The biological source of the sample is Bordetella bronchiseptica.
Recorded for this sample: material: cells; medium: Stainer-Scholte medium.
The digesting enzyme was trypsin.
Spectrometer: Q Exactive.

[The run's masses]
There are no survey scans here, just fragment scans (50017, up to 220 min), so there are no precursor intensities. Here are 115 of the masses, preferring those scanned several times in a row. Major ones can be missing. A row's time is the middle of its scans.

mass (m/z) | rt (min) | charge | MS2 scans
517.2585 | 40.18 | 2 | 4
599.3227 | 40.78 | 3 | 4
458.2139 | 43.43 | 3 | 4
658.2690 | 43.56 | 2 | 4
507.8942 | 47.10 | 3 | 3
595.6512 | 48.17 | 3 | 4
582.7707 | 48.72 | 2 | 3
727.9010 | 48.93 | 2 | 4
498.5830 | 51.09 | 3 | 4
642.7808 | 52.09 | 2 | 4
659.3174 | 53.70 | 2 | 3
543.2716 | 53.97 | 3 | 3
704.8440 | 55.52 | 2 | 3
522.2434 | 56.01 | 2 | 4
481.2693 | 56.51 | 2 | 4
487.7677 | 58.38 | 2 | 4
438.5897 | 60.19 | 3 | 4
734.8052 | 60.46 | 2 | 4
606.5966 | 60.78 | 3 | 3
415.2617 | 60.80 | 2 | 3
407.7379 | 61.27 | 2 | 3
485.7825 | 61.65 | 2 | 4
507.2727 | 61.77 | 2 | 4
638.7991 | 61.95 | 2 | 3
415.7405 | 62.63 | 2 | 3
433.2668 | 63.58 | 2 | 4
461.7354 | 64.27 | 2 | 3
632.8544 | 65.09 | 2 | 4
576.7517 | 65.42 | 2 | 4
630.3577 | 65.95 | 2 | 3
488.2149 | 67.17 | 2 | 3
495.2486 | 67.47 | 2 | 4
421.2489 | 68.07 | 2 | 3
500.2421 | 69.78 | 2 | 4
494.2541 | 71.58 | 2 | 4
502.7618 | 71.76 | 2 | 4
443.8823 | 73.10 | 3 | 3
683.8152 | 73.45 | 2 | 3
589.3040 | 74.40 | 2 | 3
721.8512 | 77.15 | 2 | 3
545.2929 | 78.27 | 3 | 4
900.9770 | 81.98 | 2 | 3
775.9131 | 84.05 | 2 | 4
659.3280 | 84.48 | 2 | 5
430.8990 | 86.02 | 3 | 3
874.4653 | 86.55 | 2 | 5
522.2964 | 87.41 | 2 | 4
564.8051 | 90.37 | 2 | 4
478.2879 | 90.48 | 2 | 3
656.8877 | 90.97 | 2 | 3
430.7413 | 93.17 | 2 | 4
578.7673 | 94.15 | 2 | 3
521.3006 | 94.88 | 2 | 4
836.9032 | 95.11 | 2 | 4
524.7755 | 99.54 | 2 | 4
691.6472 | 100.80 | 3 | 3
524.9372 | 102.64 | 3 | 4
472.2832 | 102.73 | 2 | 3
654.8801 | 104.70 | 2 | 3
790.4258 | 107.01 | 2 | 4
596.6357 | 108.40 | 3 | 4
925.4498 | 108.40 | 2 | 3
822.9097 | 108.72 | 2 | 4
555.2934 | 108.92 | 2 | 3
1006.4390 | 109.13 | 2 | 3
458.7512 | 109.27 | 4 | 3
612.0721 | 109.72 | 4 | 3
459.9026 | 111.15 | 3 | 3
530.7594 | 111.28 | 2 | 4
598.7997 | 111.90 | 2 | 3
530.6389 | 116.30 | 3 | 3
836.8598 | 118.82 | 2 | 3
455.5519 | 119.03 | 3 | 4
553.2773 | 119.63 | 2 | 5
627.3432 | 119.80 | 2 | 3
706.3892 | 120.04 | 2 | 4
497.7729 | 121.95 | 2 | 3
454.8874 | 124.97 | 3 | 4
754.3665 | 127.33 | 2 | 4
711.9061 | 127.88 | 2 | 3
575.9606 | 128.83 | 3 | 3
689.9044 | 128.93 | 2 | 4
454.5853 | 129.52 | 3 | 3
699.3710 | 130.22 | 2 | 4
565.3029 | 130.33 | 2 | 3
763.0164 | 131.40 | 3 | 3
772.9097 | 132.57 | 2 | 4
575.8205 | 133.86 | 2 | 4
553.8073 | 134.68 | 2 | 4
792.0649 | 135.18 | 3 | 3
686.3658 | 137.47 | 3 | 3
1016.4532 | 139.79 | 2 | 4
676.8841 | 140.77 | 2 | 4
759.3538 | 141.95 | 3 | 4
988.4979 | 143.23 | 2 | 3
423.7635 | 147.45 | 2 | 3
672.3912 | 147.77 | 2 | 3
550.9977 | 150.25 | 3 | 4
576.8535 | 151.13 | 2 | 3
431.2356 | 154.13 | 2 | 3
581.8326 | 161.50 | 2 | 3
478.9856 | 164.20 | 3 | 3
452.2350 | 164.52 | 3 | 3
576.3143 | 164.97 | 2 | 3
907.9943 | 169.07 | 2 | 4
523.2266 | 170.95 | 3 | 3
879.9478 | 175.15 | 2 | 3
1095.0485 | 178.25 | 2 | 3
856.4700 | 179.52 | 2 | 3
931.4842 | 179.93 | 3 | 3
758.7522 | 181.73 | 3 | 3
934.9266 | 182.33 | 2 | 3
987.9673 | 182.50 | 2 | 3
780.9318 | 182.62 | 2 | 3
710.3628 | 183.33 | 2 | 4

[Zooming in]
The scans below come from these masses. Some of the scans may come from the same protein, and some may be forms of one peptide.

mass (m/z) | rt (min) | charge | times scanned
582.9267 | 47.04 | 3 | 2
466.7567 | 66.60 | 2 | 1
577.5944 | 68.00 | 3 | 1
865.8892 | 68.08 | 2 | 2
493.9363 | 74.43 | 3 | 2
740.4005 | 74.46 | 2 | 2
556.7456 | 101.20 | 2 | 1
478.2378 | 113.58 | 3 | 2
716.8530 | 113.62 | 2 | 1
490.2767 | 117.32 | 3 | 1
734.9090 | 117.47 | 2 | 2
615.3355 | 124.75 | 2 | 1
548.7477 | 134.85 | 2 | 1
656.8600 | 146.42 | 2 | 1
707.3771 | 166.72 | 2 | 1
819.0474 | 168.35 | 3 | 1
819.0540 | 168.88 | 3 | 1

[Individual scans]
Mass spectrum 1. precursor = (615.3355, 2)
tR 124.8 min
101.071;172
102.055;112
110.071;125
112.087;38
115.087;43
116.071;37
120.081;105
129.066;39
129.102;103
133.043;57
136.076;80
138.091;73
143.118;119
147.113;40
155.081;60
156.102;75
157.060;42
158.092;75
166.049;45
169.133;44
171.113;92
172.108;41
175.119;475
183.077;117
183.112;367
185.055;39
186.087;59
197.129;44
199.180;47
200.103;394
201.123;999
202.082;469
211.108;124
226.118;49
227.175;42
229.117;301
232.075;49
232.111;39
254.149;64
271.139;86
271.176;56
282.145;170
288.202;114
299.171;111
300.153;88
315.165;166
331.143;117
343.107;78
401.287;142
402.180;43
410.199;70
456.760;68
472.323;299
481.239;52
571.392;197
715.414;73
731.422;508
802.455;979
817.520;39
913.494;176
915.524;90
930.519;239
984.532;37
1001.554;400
Candidate peptides: {"EVAQAC(cam)VALIR": 0.99}
Protein: DNA topoisomerase 4 subunit A (parC, A0A0H3LUX0)
Annotation: a(2) at 201.123, y(7) at 802.455, y(6) at 731.422, y(1) at 175.119, y(9) at 1001.554, int(AQ) at 200.103, b(2) at 229.117, y(4) at 472.323, y(8) at 930.519, y(5) at 571.392, y(8)-NH3 at 913.494, Q immonium at 101.071, b(3)-H2O at 282.145, y(3) at 401.287, b(2)-H2O at 211.108, int(VA-CO) at 143.118, int(AC(cam)V) at 331.143, y(2) at 288.202, a(1) at 102.055, int(VAQ) at 299.171, int(VA) at 171.113, b(3) at 300.153, int(AQA) at 271.139, y(1)-NH3 at 158.092, b(4)-H2O at 410.199, C(cam) immonium at 133.043, y(2)-NH3 at 271.176, b(5)-H2O at 481.239, int(AC(cam)) at 232.075, int(LI-CO) at 199.180, int(AC(cam)VA) at 402.180, int(LI) at 227.175, int(AQ-CO) at 172.108, R-NH3 immonium at 112.087, y(9)-NH3 at 984.532

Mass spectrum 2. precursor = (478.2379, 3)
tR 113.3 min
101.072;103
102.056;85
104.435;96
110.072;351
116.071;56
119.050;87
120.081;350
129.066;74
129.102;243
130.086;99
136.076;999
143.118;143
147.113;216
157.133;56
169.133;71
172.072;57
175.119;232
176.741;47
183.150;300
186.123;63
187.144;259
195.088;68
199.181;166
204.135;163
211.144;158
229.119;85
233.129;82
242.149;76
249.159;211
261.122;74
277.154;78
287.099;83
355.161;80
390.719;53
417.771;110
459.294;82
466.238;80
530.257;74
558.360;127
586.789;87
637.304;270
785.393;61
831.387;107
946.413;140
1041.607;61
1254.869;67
Candidate peptides: {"YPLIDGHGNFGSR": 0.99}
Protein: DNA topoisomerase 4 subunit A (parC, A0A0H3LUX0)
Annotation: Y immonium at 136.076, H immonium at 110.072, F immonium at 120.081, int(PL-CO) at 183.150, y(6) at 637.304, y(1) at 175.119, int(PL) at 211.144, y(9) at 946.413, y(8) at 831.387, y(11)++ at 586.789, int(ID) at 229.119, a(2) at 233.129, y(4) at 466.238, y(10)++ at 530.257, b(2) at 261.122, int(GH) at 195.088, int(GN) at 172.072

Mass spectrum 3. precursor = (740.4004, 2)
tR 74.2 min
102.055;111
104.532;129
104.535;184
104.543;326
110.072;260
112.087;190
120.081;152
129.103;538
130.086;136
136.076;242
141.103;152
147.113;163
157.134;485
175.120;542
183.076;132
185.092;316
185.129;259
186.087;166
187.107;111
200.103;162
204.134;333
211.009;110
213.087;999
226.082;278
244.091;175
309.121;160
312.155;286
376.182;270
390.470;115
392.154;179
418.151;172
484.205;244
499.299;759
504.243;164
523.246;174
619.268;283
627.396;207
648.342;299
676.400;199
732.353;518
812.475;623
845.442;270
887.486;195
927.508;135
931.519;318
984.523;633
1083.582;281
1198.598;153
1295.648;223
Candidate peptides: {"ALPDVGDGQKPVQR": 0.99}
Protein: DNA topoisomerase 4 subunit A (parC, A0A0H3LUX0)
Annotation: y(4) at 499.299, y(9) at 984.523, y(7) at 812.475, y(1) at 175.120, a(2) at 157.134, y(12)++ at 648.342, int(PDV) at 312.155, y(10) at 1083.582, b(2) at 185.129, int(PDVGD) at 484.205, y(12) at 1295.648, y(5) at 627.396, R-NH3 immonium at 112.087, y(11) at 1198.598, y(8) at 927.508

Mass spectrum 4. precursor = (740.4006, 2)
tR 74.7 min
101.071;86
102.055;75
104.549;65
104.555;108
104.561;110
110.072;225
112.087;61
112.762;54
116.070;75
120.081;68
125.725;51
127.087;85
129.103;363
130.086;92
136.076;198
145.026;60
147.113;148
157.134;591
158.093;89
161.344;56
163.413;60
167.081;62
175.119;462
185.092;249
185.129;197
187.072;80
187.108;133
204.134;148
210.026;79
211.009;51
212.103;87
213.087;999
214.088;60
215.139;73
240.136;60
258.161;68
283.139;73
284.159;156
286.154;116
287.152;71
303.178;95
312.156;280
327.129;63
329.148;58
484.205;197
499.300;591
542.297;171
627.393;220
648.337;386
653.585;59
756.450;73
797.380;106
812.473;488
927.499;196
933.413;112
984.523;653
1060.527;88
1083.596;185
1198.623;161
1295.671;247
The same precursor as scan 3. Recurring here: scan 3's y(5), y(7), y(8), y(9), y(10), y(11), y(12) and y(12)++.
Candidate peptides: {"ALPDVGDGQKPVQR": 0.99}
Protein: DNA topoisomerase 4 subunit A (parC, A0A0H3LUX0)
Annotation: int(PD) at 213.087, y(9) at 984.523, a(2) at 157.134, y(4) at 499.300, y(7) at 812.473, y(1) at 175.119, y(12)++ at 648.337, int(PDV) at 312.156, int(PD-CO) at 185.092, y(12) at 1295.671, y(5) at 627.393, b(2) at 185.129, int(PDVGD) at 484.205, y(8) at 927.499, y(10) at 1083.596, y(10)++ at 542.297, y(11) at 1198.623, y(2)-NH3 at 286.154, y(2) at 303.178, y(1)-NH3 at 158.093, Q immonium at 101.071, R-NH3 immonium at 112.087, int(VGDG) at 329.148

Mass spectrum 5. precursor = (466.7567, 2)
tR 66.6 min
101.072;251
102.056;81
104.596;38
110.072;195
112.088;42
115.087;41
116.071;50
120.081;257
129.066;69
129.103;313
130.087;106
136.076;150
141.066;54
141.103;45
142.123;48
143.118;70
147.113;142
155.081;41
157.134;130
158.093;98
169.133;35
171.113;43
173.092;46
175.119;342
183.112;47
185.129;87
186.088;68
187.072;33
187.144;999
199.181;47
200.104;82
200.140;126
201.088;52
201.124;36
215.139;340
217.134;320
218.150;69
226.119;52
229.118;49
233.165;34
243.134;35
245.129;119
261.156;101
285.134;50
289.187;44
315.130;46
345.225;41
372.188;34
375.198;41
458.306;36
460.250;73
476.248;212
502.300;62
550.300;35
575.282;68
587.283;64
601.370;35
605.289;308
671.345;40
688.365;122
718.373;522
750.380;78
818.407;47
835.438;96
Candidate peptides: {"TLIETAER": 0.99}
Protein: DNA topoisomerase 4 subunit A (parC, A0A0H3LUX0)
Annotation: a(2) at 187.144, y(6) at 718.373, y(1) at 175.119, b(2) at 215.139, y(5) at 605.289, y(4) at 476.248, y(1)-NH3 at 158.093, E immonium at 102.056, y(5)-H2O at 587.283, R-NH3 immonium at 112.088, y(3) at 375.198

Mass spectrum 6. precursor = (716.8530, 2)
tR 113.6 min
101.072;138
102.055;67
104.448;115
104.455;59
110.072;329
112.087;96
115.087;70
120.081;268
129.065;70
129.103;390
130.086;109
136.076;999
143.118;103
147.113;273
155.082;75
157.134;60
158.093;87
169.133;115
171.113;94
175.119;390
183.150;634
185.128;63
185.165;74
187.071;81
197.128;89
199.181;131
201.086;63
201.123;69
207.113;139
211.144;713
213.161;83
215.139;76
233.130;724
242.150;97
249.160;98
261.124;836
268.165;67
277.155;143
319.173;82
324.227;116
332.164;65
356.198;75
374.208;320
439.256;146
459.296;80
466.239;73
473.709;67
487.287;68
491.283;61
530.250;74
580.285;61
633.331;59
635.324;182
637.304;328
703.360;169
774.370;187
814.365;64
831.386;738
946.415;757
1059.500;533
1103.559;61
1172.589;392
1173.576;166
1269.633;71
The same neutral mass as scan 2, in a different charge state and at about the same time. Recurring here: that scan's b(2), y(1), y(4), y(6), y(8), y(9) and y(10)++.
Candidate peptides: {"YPLIDGHGNFGSR": 0.99}
Protein: DNA topoisomerase 4 subunit A (parC, A0A0H3LUX0)
Annotation: Y immonium at 136.076, b(2) at 261.124, y(9) at 946.415, y(8) at 831.386, a(2) at 233.130, int(PL) at 211.144, int(PL-CO) at 183.150, y(10) at 1059.500, y(11) at 1172.589, y(1) at 175.119, H immonium at 110.072, y(6) at 637.304, b(3) at 374.208, F immonium at 120.081, y(7) at 774.370, y(12)++ at 635.324, int(PLID) at 439.256, int(PLI) at 324.227, R-NH3 immonium at 112.087, y(1)-NH3 at 158.093, y(3) at 319.173, a(4) at 459.296, b(3)-H2O at 356.198, y(10)++ at 530.250, y(4) at 466.239, y(12) at 1269.633, b(4) at 487.287, y(9)++ at 473.709, y(8)-NH3 at 814.365, y(5) at 580.285

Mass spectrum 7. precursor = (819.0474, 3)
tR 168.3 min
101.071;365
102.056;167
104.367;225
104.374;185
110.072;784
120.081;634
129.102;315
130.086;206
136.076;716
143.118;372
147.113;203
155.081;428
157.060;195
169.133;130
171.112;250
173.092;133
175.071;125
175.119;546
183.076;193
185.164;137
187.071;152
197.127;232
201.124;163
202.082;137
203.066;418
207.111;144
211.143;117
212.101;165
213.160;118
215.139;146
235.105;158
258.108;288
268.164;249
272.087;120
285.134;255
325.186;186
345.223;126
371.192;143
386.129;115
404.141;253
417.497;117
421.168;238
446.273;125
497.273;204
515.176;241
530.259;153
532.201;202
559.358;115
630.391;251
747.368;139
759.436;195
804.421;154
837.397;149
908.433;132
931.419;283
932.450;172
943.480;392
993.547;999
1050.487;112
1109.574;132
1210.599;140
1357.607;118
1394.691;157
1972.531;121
Candidate peptides: {"SDSNQPGLFDGGATDPHEAITLGR": 0.90}
Protein: DNA topoisomerase 4 subunit A (parC, A0A0H3LUX0)
Annotation: y(9) at 993.547, H immonium at 110.072, F immonium at 120.081, y(1) at 175.119, b(2) at 203.066, Q immonium at 101.071, b(4) at 404.141, y(6) at 630.391, int(PGL) at 268.164, b(5)-NH3 at 515.176, y(9)++ at 497.273, b(5) at 532.201, y(7) at 759.436, E immonium at 102.056, y(14) at 1394.691, int(PGLFD) at 530.259, y(3) at 345.223, a(2) at 175.071, y(4) at 446.273, b(3)-H2O at 272.087, y(5) at 559.358, b(4)-H2O at 386.129

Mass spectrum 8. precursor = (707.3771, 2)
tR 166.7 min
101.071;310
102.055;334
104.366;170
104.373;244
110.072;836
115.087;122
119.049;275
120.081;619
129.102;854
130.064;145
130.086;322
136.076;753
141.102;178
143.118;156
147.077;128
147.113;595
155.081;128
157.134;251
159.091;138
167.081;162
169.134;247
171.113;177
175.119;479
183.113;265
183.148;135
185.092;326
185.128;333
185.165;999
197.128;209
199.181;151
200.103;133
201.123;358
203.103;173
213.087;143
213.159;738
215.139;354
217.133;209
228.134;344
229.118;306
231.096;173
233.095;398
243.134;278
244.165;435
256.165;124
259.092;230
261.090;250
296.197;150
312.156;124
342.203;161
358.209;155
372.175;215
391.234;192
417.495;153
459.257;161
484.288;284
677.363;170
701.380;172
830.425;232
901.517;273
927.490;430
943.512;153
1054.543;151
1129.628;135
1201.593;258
Candidate peptides: {"VLEEIEEITNPK": 0.99}
Protein: DNA topoisomerase 4 subunit A (parC, A0A0H3LUX0)
Annotation: a(2) at 185.165, y(1)-H2O at 129.102, b(2) at 213.159, y(1) at 147.113, y(2) at 244.165, E immonium at 102.055, y(1)-NH3 at 130.086, y(10) at 1201.593, y(7) at 830.425, int(LEE) at 372.175, y(6) at 701.380, y(4) at 459.257, b(3) at 342.203, y(3) at 358.209, y(8) at 943.512, y(9)-H2O at 1054.543

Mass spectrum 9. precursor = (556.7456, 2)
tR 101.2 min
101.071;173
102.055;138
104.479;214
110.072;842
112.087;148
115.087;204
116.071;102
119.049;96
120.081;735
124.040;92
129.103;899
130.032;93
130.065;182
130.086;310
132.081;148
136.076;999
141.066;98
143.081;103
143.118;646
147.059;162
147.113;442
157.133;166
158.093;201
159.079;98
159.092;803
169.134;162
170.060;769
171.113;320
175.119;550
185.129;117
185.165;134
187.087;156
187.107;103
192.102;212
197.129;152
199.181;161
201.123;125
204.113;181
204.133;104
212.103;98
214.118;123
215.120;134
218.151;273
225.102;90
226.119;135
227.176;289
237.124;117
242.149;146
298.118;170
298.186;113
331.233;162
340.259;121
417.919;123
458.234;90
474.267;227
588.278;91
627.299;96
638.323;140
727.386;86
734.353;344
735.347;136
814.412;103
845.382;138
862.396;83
Candidate peptides: {"WQFEEM(ox)AR": 0.60, "anything else": 0.40}
Protein: DNA topoisomerase 4 subunit A (parC, A0A0H3LUX0), if the peptide is right
Annotation: W immonium at 159.092, F immonium at 120.081, y(1) at 175.119, y(1)-NH3 at 158.093, Q immonium at 101.071, b(2)-NH3 at 298.118, R-NH3 immonium at 112.087, E immonium at 102.055, y(4)-CH4SO at 458.234

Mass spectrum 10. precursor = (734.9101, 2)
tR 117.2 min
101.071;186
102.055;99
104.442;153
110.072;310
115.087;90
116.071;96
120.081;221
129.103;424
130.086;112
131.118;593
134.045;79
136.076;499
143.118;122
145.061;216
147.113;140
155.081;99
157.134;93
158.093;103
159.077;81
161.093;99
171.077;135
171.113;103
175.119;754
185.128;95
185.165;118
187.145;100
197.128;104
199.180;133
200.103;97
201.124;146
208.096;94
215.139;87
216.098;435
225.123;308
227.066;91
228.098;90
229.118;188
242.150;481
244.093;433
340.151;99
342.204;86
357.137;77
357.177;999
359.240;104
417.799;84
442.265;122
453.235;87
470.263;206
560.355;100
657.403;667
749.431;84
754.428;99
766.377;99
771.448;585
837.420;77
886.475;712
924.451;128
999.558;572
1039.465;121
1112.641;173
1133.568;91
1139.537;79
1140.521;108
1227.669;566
Candidate peptides: {"LQDLLDNPGSLKR": 0.99}
Protein: DNA topoisomerase 4 subunit A (parC, A0A0H3LUX0)
Annotation: b(3) at 357.177, y(1) at 175.119, y(8) at 886.475, y(6) at 657.403, y(7) at 771.448, y(9) at 999.558, y(11) at 1227.669, b(2) at 242.150, int(QD-CO) at 216.098, int(QD) at 244.093, b(2)-NH3 at 225.123, int(GS) at 145.061, b(4) at 470.263, int(DL) at 229.118, Q immonium at 101.071, y(10) at 1112.641, int(SL) at 201.124, a(4) at 442.265, y(1)-NH3 at 158.093, y(5) at 560.355, y(7)-NH3 at 754.428, int(PG) at 155.081, b(3)-NH3 at 340.151, b(4)-NH3 at 453.235, int(DLL) at 342.204

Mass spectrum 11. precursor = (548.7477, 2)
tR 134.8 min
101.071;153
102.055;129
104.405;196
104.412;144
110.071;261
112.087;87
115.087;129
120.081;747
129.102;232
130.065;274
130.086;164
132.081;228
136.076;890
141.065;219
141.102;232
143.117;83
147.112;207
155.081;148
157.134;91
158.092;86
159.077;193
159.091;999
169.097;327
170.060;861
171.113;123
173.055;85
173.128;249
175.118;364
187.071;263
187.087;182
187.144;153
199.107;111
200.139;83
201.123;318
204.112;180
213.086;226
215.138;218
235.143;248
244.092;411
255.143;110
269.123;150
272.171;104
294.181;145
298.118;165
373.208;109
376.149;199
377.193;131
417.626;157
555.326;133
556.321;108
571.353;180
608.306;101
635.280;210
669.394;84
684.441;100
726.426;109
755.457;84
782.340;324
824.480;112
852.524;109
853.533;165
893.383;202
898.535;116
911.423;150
Candidate peptides: {"WQFEEMAR": 0.99}
Protein: DNA topoisomerase 4 subunit A (parC, A0A0H3LUX0)
Annotation: W immonium at 159.091, F immonium at 120.081, y(1) at 175.118, y(6) at 782.340, y(5) at 635.280, y(7)-NH3 at 893.383, b(2)-NH3 at 298.118, Q immonium at 101.071, y(3) at 377.193, E immonium at 102.055, R-NH3 immonium at 112.087, y(1)-NH3 at 158.092

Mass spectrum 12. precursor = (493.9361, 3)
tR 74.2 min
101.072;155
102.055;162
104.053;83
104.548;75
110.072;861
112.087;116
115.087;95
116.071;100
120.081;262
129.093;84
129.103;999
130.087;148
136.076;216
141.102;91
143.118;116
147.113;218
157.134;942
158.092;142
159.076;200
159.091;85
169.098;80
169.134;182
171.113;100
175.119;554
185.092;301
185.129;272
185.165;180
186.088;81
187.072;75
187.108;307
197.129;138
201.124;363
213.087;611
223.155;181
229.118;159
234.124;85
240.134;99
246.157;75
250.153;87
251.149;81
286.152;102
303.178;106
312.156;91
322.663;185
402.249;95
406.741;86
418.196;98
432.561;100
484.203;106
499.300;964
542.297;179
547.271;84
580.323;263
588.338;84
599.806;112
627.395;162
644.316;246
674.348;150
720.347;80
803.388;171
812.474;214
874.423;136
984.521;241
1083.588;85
Same neutral mass as scan 4, in a different charge state. Recurring here: scan 4's y(1), y(2), y(4), y(5), y(7), y(9), y(10) and y(10)++.
Candidate peptides: {"ALPDVGDGQKPVQR": 0.99}
Protein: DNA topoisomerase 4 subunit A (parC, A0A0H3LUX0)
Annotation: y(4) at 499.300, a(2) at 157.134, y(1) at 175.119, b(2) at 185.129, y(9) at 984.521, y(7) at 812.474, y(10)++ at 542.297, y(5) at 627.395, Q immonium at 101.072, y(1)-NH3 at 158.092, R-NH3 immonium at 112.087, y(2) at 303.178, int(PDVGD) at 484.203, y(2)-NH3 at 286.152, y(12)+++ at 432.561, y(3) at 402.249, int(PDV) at 312.156, y(4)++ at 250.153, y(7)++ at 406.741, y(10) at 1083.588

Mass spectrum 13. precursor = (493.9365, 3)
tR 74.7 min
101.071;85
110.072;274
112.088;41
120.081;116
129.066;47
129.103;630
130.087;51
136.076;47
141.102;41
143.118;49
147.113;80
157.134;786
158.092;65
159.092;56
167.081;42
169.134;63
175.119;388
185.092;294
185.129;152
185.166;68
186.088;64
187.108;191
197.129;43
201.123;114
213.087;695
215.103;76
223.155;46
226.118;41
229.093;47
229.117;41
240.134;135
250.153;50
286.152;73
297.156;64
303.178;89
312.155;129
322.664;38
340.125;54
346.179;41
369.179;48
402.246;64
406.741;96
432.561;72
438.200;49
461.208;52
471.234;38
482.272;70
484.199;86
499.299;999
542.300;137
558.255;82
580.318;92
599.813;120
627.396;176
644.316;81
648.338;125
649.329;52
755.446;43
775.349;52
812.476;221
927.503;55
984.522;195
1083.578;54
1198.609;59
The same neutral mass as scan 4, at another charge and at about the same time. The peaks in common include that scan's y(4), y(5), y(7), y(8), y(9), y(10)++, y(11) and y(12)++.
Candidate peptides: {"ALPDVGDGQKPVQR": 0.99}
Protein: DNA topoisomerase 4 subunit A (parC, A0A0H3LUX0)
Annotation: y(4) at 499.299, a(2) at 157.134, int(PD) at 213.087, y(1) at 175.119, int(PD-CO) at 185.092, y(7) at 812.476, y(9) at 984.522, int(DV-CO) at 187.108, y(5) at 627.396, b(2) at 185.129, y(10)++ at 542.300, int(PDV) at 312.155, y(12)++ at 648.338, y(11)++ at 599.813, y(7)++ at 406.741, y(2) at 303.178, Q immonium at 101.071, int(DV) at 215.103, y(2)-NH3 at 286.152, y(12)+++ at 432.561, y(4)-NH3 at 482.272, y(1)-NH3 at 158.092, int(GQ) at 186.088, y(3) at 402.246, int(PV-CO) at 169.134, y(11) at 1198.609, y(8) at 927.503, y(4)++ at 250.153, int(PDVG) at 369.179, int(PV) at 197.129, y(6) at 755.446, R-NH3 immonium at 112.088

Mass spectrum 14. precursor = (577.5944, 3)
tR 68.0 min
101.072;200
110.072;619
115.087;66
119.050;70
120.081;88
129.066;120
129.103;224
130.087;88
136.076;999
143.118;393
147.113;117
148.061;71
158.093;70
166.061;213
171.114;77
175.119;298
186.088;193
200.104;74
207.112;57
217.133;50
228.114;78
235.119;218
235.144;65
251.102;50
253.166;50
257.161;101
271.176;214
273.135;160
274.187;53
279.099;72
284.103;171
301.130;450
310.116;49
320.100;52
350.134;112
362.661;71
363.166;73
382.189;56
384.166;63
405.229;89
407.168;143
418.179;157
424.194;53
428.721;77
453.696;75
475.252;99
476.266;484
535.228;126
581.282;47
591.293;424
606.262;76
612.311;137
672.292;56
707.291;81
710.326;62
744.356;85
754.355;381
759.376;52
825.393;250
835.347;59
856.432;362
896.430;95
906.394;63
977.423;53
Candidate peptides: {"YHPHGDQAAYDAMVR": 0.99}
Protein: DNA topoisomerase 4 subunit A (parC, A0A0H3LUX0)
Annotation: Y immonium at 136.076, H immonium at 110.072, y(4) at 476.266, b(2) at 301.130, y(5) at 591.293, y(6) at 754.355, y(1) at 175.119, y(7) at 825.393, int(HP) at 235.119, Q immonium at 101.072, a(2) at 273.135, b(7)++ at 418.179, int(PHGD) at 407.168, int(PHGDQ) at 535.228, int(AYD) at 350.134, y(2)-NH3 at 257.161, y(8) at 896.430, y(3) at 405.229, b(6) at 707.291, int(PHGDQA) at 606.262, b(8)++ at 453.696, int(QA) at 200.104, int(YD) at 279.099, y(1)-NH3 at 158.093, b(8) at 906.394, b(7) at 835.347, y(2) at 274.187, b(9) at 977.423, int(YD-CO) at 251.102, int(HGD) at 310.116
Likely also present: GAGIPFHAGAEK [z=2] - b(2) at 129.066, y(1) at 147.113, b(3) at 186.088, y(5) at 475.252, y(6) at 612.311, y(7) at 759.376, y(8) at 856.432

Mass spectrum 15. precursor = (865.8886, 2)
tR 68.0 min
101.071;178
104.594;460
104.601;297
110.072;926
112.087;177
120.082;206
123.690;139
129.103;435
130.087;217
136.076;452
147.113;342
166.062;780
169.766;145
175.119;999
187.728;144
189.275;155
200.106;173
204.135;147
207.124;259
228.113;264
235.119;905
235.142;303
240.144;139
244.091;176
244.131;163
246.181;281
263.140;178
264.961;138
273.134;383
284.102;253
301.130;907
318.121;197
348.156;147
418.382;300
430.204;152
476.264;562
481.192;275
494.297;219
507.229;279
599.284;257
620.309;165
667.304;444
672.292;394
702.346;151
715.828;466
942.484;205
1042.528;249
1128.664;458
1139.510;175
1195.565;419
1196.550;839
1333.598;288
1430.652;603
The same neutral mass as scan 14, at another charge and at about the same time. The peaks in common include that scan's b(2), y(1) and y(4).
Candidate peptides: {"YHPHGDQAAYDAMVR": 0.90}
Protein: DNA topoisomerase 4 subunit A (parC, A0A0H3LUX0)
Annotation: y(1) at 175.119, H immonium at 110.072, b(2) at 301.130, y(11) at 1196.550, y(13) at 1430.652, y(4) at 476.264, y(13)++ at 715.828, Y immonium at 136.076, y(12)++ at 667.304, a(2) at 273.134, y(12) at 1333.598, Q immonium at 101.071, R-NH3 immonium at 112.087, y(10) at 1139.510

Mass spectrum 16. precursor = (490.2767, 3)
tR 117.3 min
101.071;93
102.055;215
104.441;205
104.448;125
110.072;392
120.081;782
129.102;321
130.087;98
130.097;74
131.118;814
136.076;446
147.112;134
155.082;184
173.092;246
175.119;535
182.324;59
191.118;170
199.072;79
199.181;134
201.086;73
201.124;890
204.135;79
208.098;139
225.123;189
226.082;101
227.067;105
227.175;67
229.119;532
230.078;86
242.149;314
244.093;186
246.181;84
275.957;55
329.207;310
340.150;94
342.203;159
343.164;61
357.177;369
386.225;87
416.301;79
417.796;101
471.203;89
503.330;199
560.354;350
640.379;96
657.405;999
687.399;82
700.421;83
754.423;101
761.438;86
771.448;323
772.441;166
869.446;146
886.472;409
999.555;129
Same neutral mass as scan 10, at another charge and at about the same time. The peaks in common include scan 10's b(2), b(3), y(1), y(5), y(6), y(7), y(8) and y(9).
Candidate peptides: {"LQDLLDNPGSLKR": 0.99}
Protein: DNA topoisomerase 4 subunit A (parC, A0A0H3LUX0)
Annotation: y(6) at 657.405, y(1) at 175.119, y(8) at 886.472, b(3) at 357.177, y(5) at 560.354, y(7) at 771.448, b(2) at 242.149, y(6)++ at 329.207, y(4) at 503.330, b(2)-NH3 at 225.123, int(DLL) at 342.203, y(8)-NH3 at 869.446, y(9) at 999.555, y(7)-NH3 at 754.423, y(6)-NH3 at 640.379, b(3)-NH3 at 340.150, Q immonium at 101.071, y(7)++ at 386.225, y(3) at 416.301, int(LDN) at 343.164

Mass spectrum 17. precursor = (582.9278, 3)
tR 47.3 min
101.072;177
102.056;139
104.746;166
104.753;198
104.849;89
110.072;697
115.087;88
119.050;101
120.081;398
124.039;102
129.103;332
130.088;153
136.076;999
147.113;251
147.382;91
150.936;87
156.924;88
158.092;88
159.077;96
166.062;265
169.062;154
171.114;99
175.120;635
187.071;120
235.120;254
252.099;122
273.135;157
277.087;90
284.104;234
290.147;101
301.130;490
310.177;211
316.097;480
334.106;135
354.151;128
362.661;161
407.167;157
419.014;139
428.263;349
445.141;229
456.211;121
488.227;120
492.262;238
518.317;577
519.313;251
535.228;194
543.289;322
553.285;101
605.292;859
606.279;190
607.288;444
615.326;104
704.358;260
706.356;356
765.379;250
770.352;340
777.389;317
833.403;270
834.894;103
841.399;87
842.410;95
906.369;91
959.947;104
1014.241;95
Against scan 15, the neutral mass is about 16.00 Da heavier. Recurring here: scan 15's b(2) and y(1). Moved by the same mass: that scan's y(4) to 492.262.
Candidate peptides: {"YHPHGDQAAYDAM(ox)VR": 0.99}
Protein: DNA topoisomerase 4 subunit A (parC, A0A0H3LUX0)
Annotation: Y immonium at 136.076, H immonium at 110.072, y(1) at 175.120, b(2) at 301.130, y(5) at 607.288, y(6)-CH4SO at 706.356, y(4)-CH4SO at 428.263, y(6) at 770.352, y(5)-CH4SO at 543.289, y(7)-CH4SO at 777.389, y(4) at 492.262, int(PHGDQ) at 535.228, Q immonium at 101.072, int(PHGD) at 407.167, a(2) at 273.135, b(6)++ at 354.151, y(1)-NH3 at 158.092, y(7) at 841.399
Likely also present: EGM(ox)EVSEVDR [z=2] - b(2) at 187.071, y(2) at 290.147, b(3) at 334.106, y(5) at 605.292, y(6) at 704.358, y(7) at 833.403

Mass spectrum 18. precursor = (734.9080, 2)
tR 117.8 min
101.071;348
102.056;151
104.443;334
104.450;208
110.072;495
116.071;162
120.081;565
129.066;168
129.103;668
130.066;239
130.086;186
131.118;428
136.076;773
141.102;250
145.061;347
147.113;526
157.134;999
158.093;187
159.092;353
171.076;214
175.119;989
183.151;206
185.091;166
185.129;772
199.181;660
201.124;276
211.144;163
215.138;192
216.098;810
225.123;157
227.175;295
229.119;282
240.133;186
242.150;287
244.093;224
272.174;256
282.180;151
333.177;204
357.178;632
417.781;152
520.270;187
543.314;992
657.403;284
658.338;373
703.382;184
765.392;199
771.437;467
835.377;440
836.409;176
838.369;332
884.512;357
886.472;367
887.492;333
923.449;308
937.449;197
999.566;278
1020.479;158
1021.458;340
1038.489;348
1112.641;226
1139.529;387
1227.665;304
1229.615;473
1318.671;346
The same precursor as scan 10. The peaks in common include that scan's b(2), b(3), y(1), y(6), y(8), y(9), y(10) and y(11).
Candidate peptides: {"LQDLLDNPGSLKR": 0.99}
Protein: DNA topoisomerase 4 subunit A (parC, A0A0H3LUX0)
Annotation: y(1) at 175.119, b(3) at 357.178, y(8) at 886.472, Q immonium at 101.071, y(11) at 1227.665, b(2) at 242.150, y(6) at 657.403, y(9) at 999.566, y(10) at 1112.641, y(1)-NH3 at 158.093, b(2)-NH3 at 225.123
Likely also present: SGALTDSAYENAIR [z=2] - b(2) at 145.061, b(3) at 216.098, y(6) at 765.392, y(9) at 1038.489, y(10) at 1139.529

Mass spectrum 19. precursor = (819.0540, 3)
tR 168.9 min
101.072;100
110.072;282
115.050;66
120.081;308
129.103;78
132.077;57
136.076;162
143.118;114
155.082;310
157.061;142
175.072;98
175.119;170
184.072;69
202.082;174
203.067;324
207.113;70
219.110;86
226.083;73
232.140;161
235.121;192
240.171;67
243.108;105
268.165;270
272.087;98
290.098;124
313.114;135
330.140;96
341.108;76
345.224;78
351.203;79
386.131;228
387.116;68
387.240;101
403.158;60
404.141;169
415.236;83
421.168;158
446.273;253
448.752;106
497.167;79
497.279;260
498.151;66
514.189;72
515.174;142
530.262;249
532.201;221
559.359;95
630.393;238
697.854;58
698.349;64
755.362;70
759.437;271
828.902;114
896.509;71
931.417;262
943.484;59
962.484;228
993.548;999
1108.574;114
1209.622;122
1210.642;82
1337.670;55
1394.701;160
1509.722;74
The same precursor as scan 7. The peaks in common include scan 7's y(3), y(4), y(5), y(6), y(7), y(9), y(9)++ and y(14).
Candidate peptides: {"SDSNQPGLFDGGATDPHEAITLGR": 0.99}
Protein: DNA topoisomerase 4 subunit A (parC, A0A0H3LUX0)
Annotation: y(9) at 993.548, b(2) at 203.067, int(PG) at 155.082, F immonium at 120.081, H immonium at 110.072, y(7) at 759.437, int(PGL) at 268.165, y(9)++ at 497.279, y(4) at 446.273, int(PGLFD) at 530.262, y(6) at 630.393, b(4)-H2O at 386.131, y(19)++ at 962.484, b(5) at 532.201, int(PH) at 235.121, int(SN) at 202.082, y(1) at 175.119, b(4) at 404.141, y(2) at 232.140, y(14) at 1394.701, b(5)-NH3 at 515.174, b(3) at 290.098, y(11) at 1209.622, y(16)++ at 828.902, y(10) at 1108.574, y(8)++ at 448.752, int(NQ) at 243.108, Q immonium at 101.072, b(3)-H2O at 272.087, a(2) at 175.072, int(SNQ) at 330.140, y(5) at 559.359, int(PGLF) at 415.236, y(3) at 345.224, y(15) at 1509.722, b(5)-H2O at 514.189, y(15)++ at 755.362, int(SN-H2O) at 184.072, b(4)-NH3 at 387.116, int(GG) at 115.050, y(14)++ at 697.854, y(13) at 1337.670

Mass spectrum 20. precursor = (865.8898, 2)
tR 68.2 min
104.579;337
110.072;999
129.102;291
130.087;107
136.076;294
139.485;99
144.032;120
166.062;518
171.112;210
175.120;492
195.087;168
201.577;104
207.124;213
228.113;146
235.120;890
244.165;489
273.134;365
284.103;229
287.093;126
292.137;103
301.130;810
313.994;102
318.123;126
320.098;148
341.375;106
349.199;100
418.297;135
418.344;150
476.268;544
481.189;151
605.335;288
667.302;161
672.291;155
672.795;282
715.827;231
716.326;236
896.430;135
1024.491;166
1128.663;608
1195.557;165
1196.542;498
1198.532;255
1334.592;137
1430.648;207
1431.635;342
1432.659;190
Same precursor as scan 15 and at about the same time. The peaks in common include that scan's b(2), y(1), y(4), y(11), y(12)++, y(13) and y(13)++.
Candidate peptides: {"YHPHGDQAAYDAMVR": 0.99}
Protein: DNA topoisomerase 4 subunit A (parC, A0A0H3LUX0)
Annotation: H immonium at 110.072, b(2) at 301.130, y(4) at 476.268, y(11) at 1196.542, y(1) at 175.120, a(2) at 273.134, Y immonium at 136.076, y(13)++ iso1 at 716.326, y(13)++ at 715.827, y(13) at 1430.648, y(9) at 1024.491, y(12)++ at 667.302, y(8) at 896.430

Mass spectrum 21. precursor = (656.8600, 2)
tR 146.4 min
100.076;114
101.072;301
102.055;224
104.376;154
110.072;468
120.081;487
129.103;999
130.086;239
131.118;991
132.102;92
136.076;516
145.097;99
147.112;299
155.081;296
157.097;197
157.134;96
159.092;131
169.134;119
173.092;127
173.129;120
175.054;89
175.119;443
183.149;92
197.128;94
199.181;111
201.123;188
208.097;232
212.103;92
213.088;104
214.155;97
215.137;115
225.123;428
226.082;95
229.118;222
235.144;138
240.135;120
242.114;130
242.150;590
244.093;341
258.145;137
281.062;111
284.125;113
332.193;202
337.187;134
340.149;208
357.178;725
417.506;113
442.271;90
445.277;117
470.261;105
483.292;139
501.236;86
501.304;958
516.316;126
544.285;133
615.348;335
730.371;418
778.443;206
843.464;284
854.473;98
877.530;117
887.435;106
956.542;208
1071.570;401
Against scan 18, the neutral mass is about 156.10 Da lighter. Recurring here: that scan's b(2) and b(3). Moved by the same mass: that scan's y(6) to 501.304 (y(5) here), y(8) to 730.371 (y(7) here), y(9) to 843.464 (y(8) here), y(10) to 956.542 (y(9) here), y(11) to 1071.570 (y(10) here).
Candidate peptides: {"LQDLLDNPGSLK": 0.99}
Protein: DNA topoisomerase 4 subunit A (parC, A0A0H3LUX0)
Annotation: y(1)-H2O at 129.103, y(5) at 501.304, b(3) at 357.178, b(2) at 242.150, b(2)-NH3 at 225.123, y(7) at 730.371, y(10) at 1071.570, y(6) at 615.348, Q immonium at 101.072, y(1) at 147.112, y(8) at 843.464, y(1)-NH3 at 130.086, b(3)-NH3 at 340.149, y(9) at 956.542, y(5)-H2O at 483.292, int(GSL) at 258.145, int(PGS) at 242.114, int(GSL-H2O) at 240.135, b(4) at 470.261, a(2) at 214.155

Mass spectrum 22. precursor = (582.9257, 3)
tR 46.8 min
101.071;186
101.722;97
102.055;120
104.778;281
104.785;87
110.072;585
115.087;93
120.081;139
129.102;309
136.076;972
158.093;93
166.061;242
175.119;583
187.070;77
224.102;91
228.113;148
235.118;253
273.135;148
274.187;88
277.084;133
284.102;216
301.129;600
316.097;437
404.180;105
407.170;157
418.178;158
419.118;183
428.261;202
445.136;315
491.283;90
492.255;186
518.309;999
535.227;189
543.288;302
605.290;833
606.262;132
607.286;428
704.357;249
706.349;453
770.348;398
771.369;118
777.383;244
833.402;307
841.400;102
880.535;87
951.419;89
Same precursor as scan 17. The peaks in common include scan 17's b(2), y(1), y(4), y(5) and y(6).
Candidate peptides: {"YHPHGDQAAYDAM(ox)VR": 0.99}
Protein: DNA topoisomerase 4 subunit A (parC, A0A0H3LUX0)
Annotation: Y immonium at 136.076, b(2) at 301.129, H immonium at 110.072, y(1) at 175.119, y(6)-CH4SO at 706.349, y(5) at 607.286, y(6) at 770.348, y(5)-CH4SO at 543.288, y(4)-CH4SO at 428.261, int(PHGDQ) at 535.227, Q immonium at 101.071, y(4) at 492.255, b(7)++ at 418.178, int(PHGD) at 407.170, a(2) at 273.135, int(PHGDQA) at 606.262, y(1)-NH3 at 158.093, y(2) at 274.187

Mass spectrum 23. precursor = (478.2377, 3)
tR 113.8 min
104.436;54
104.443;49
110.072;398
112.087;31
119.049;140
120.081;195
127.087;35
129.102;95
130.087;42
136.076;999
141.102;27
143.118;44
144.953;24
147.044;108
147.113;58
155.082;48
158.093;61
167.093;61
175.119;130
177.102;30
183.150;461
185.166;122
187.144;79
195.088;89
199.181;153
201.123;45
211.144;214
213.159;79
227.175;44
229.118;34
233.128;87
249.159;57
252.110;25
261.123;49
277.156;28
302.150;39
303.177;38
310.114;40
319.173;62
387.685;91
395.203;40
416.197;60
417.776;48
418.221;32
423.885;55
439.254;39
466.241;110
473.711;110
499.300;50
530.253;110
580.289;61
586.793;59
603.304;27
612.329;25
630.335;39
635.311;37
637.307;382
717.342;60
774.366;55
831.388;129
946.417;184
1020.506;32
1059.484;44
The same neutral mass as scan 6, at another charge and at about the same time. Recurring here: scan 6's y(4), y(5), y(6), y(7), y(8), y(9), y(9)++ and y(10)++.
Candidate peptides: {"YPLIDGHGNFGSR": 0.99}
Protein: DNA topoisomerase 4 subunit A (parC, A0A0H3LUX0)
Annotation: Y immonium at 136.076, int(PL-CO) at 183.150, H immonium at 110.072, y(6) at 637.307, int(PL) at 211.144, F immonium at 120.081, y(9) at 946.417, int(LI-CO) at 199.181, y(1) at 175.119, y(8) at 831.388, y(4) at 466.241, y(9)++ at 473.711, y(10)++ at 530.253, y(7)++ at 387.685, int(GH) at 195.088, a(2) at 233.128, y(3) at 319.173, int(GH-CO) at 167.093, y(1)-NH3 at 158.093, y(5) at 580.289, y(8)++ at 416.197, y(11)++ at 586.793, y(12)+++ at 423.885, y(7) at 774.366, b(2) at 261.123, int(ID-CO) at 201.123, int(LI) at 227.175, int(DGH) at 310.114, int(PLID) at 439.254, y(3)-NH3 at 302.150, int(ID) at 229.118, R-NH3 immonium at 112.087, int(GHG) at 252.110
Likely also present: VLTPGFVNHYAGR [z=3] - b(2) at 213.159, y(3) at 303.177, y(5) at 603.304, y(6) at 717.342, y(9) at 1020.506

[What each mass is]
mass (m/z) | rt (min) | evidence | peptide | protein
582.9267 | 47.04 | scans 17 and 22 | YHPHGDQAAYDAM(ox)VR | parC
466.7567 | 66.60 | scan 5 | TLIETAER | parC
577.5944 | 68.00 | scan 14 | YHPHGDQAAYDAMVR | parC
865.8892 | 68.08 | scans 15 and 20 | YHPHGDQAAYDAMVR | parC
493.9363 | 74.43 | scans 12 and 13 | ALPDVGDGQKPVQR | parC
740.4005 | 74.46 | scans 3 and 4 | ALPDVGDGQKPVQR | parC
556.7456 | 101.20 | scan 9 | WQFEEM(ox)AR (uncertain) | parC, if the peptide is right
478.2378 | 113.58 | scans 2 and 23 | YPLIDGHGNFGSR | parC
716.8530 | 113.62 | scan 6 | YPLIDGHGNFGSR | parC
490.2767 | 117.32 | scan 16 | LQDLLDNPGSLKR | parC
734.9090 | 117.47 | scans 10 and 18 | LQDLLDNPGSLKR | parC
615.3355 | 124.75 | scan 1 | EVAQAC(cam)VALIR | parC
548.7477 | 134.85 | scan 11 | WQFEEMAR | parC
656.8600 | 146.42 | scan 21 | LQDLLDNPGSLK | parC
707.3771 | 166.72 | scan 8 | VLEEIEEITNPK | parC
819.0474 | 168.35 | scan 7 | SDSNQPGLFDGGATDPHEAITLGR | parC
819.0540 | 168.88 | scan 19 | SDSNQPGLFDGGATDPHEAITLGR | parC

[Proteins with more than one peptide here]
- Scans 1, 2, 3, 4, 5, 6, 7, 8, 10, 11, 12, 13, 14, 15, 16, 17, 18, 19, 20, 21, 22 and 23: 10 peptides of DNA topoisomerase 4 subunit A (parC, A0A0H3LUX0). These scans cover residues 2-25, 43-56, 87-101, 110-122, 199-209, 257-264, 283-294, 482-494 and 513-520 of its 771 residues. Scan 9 may belong here too.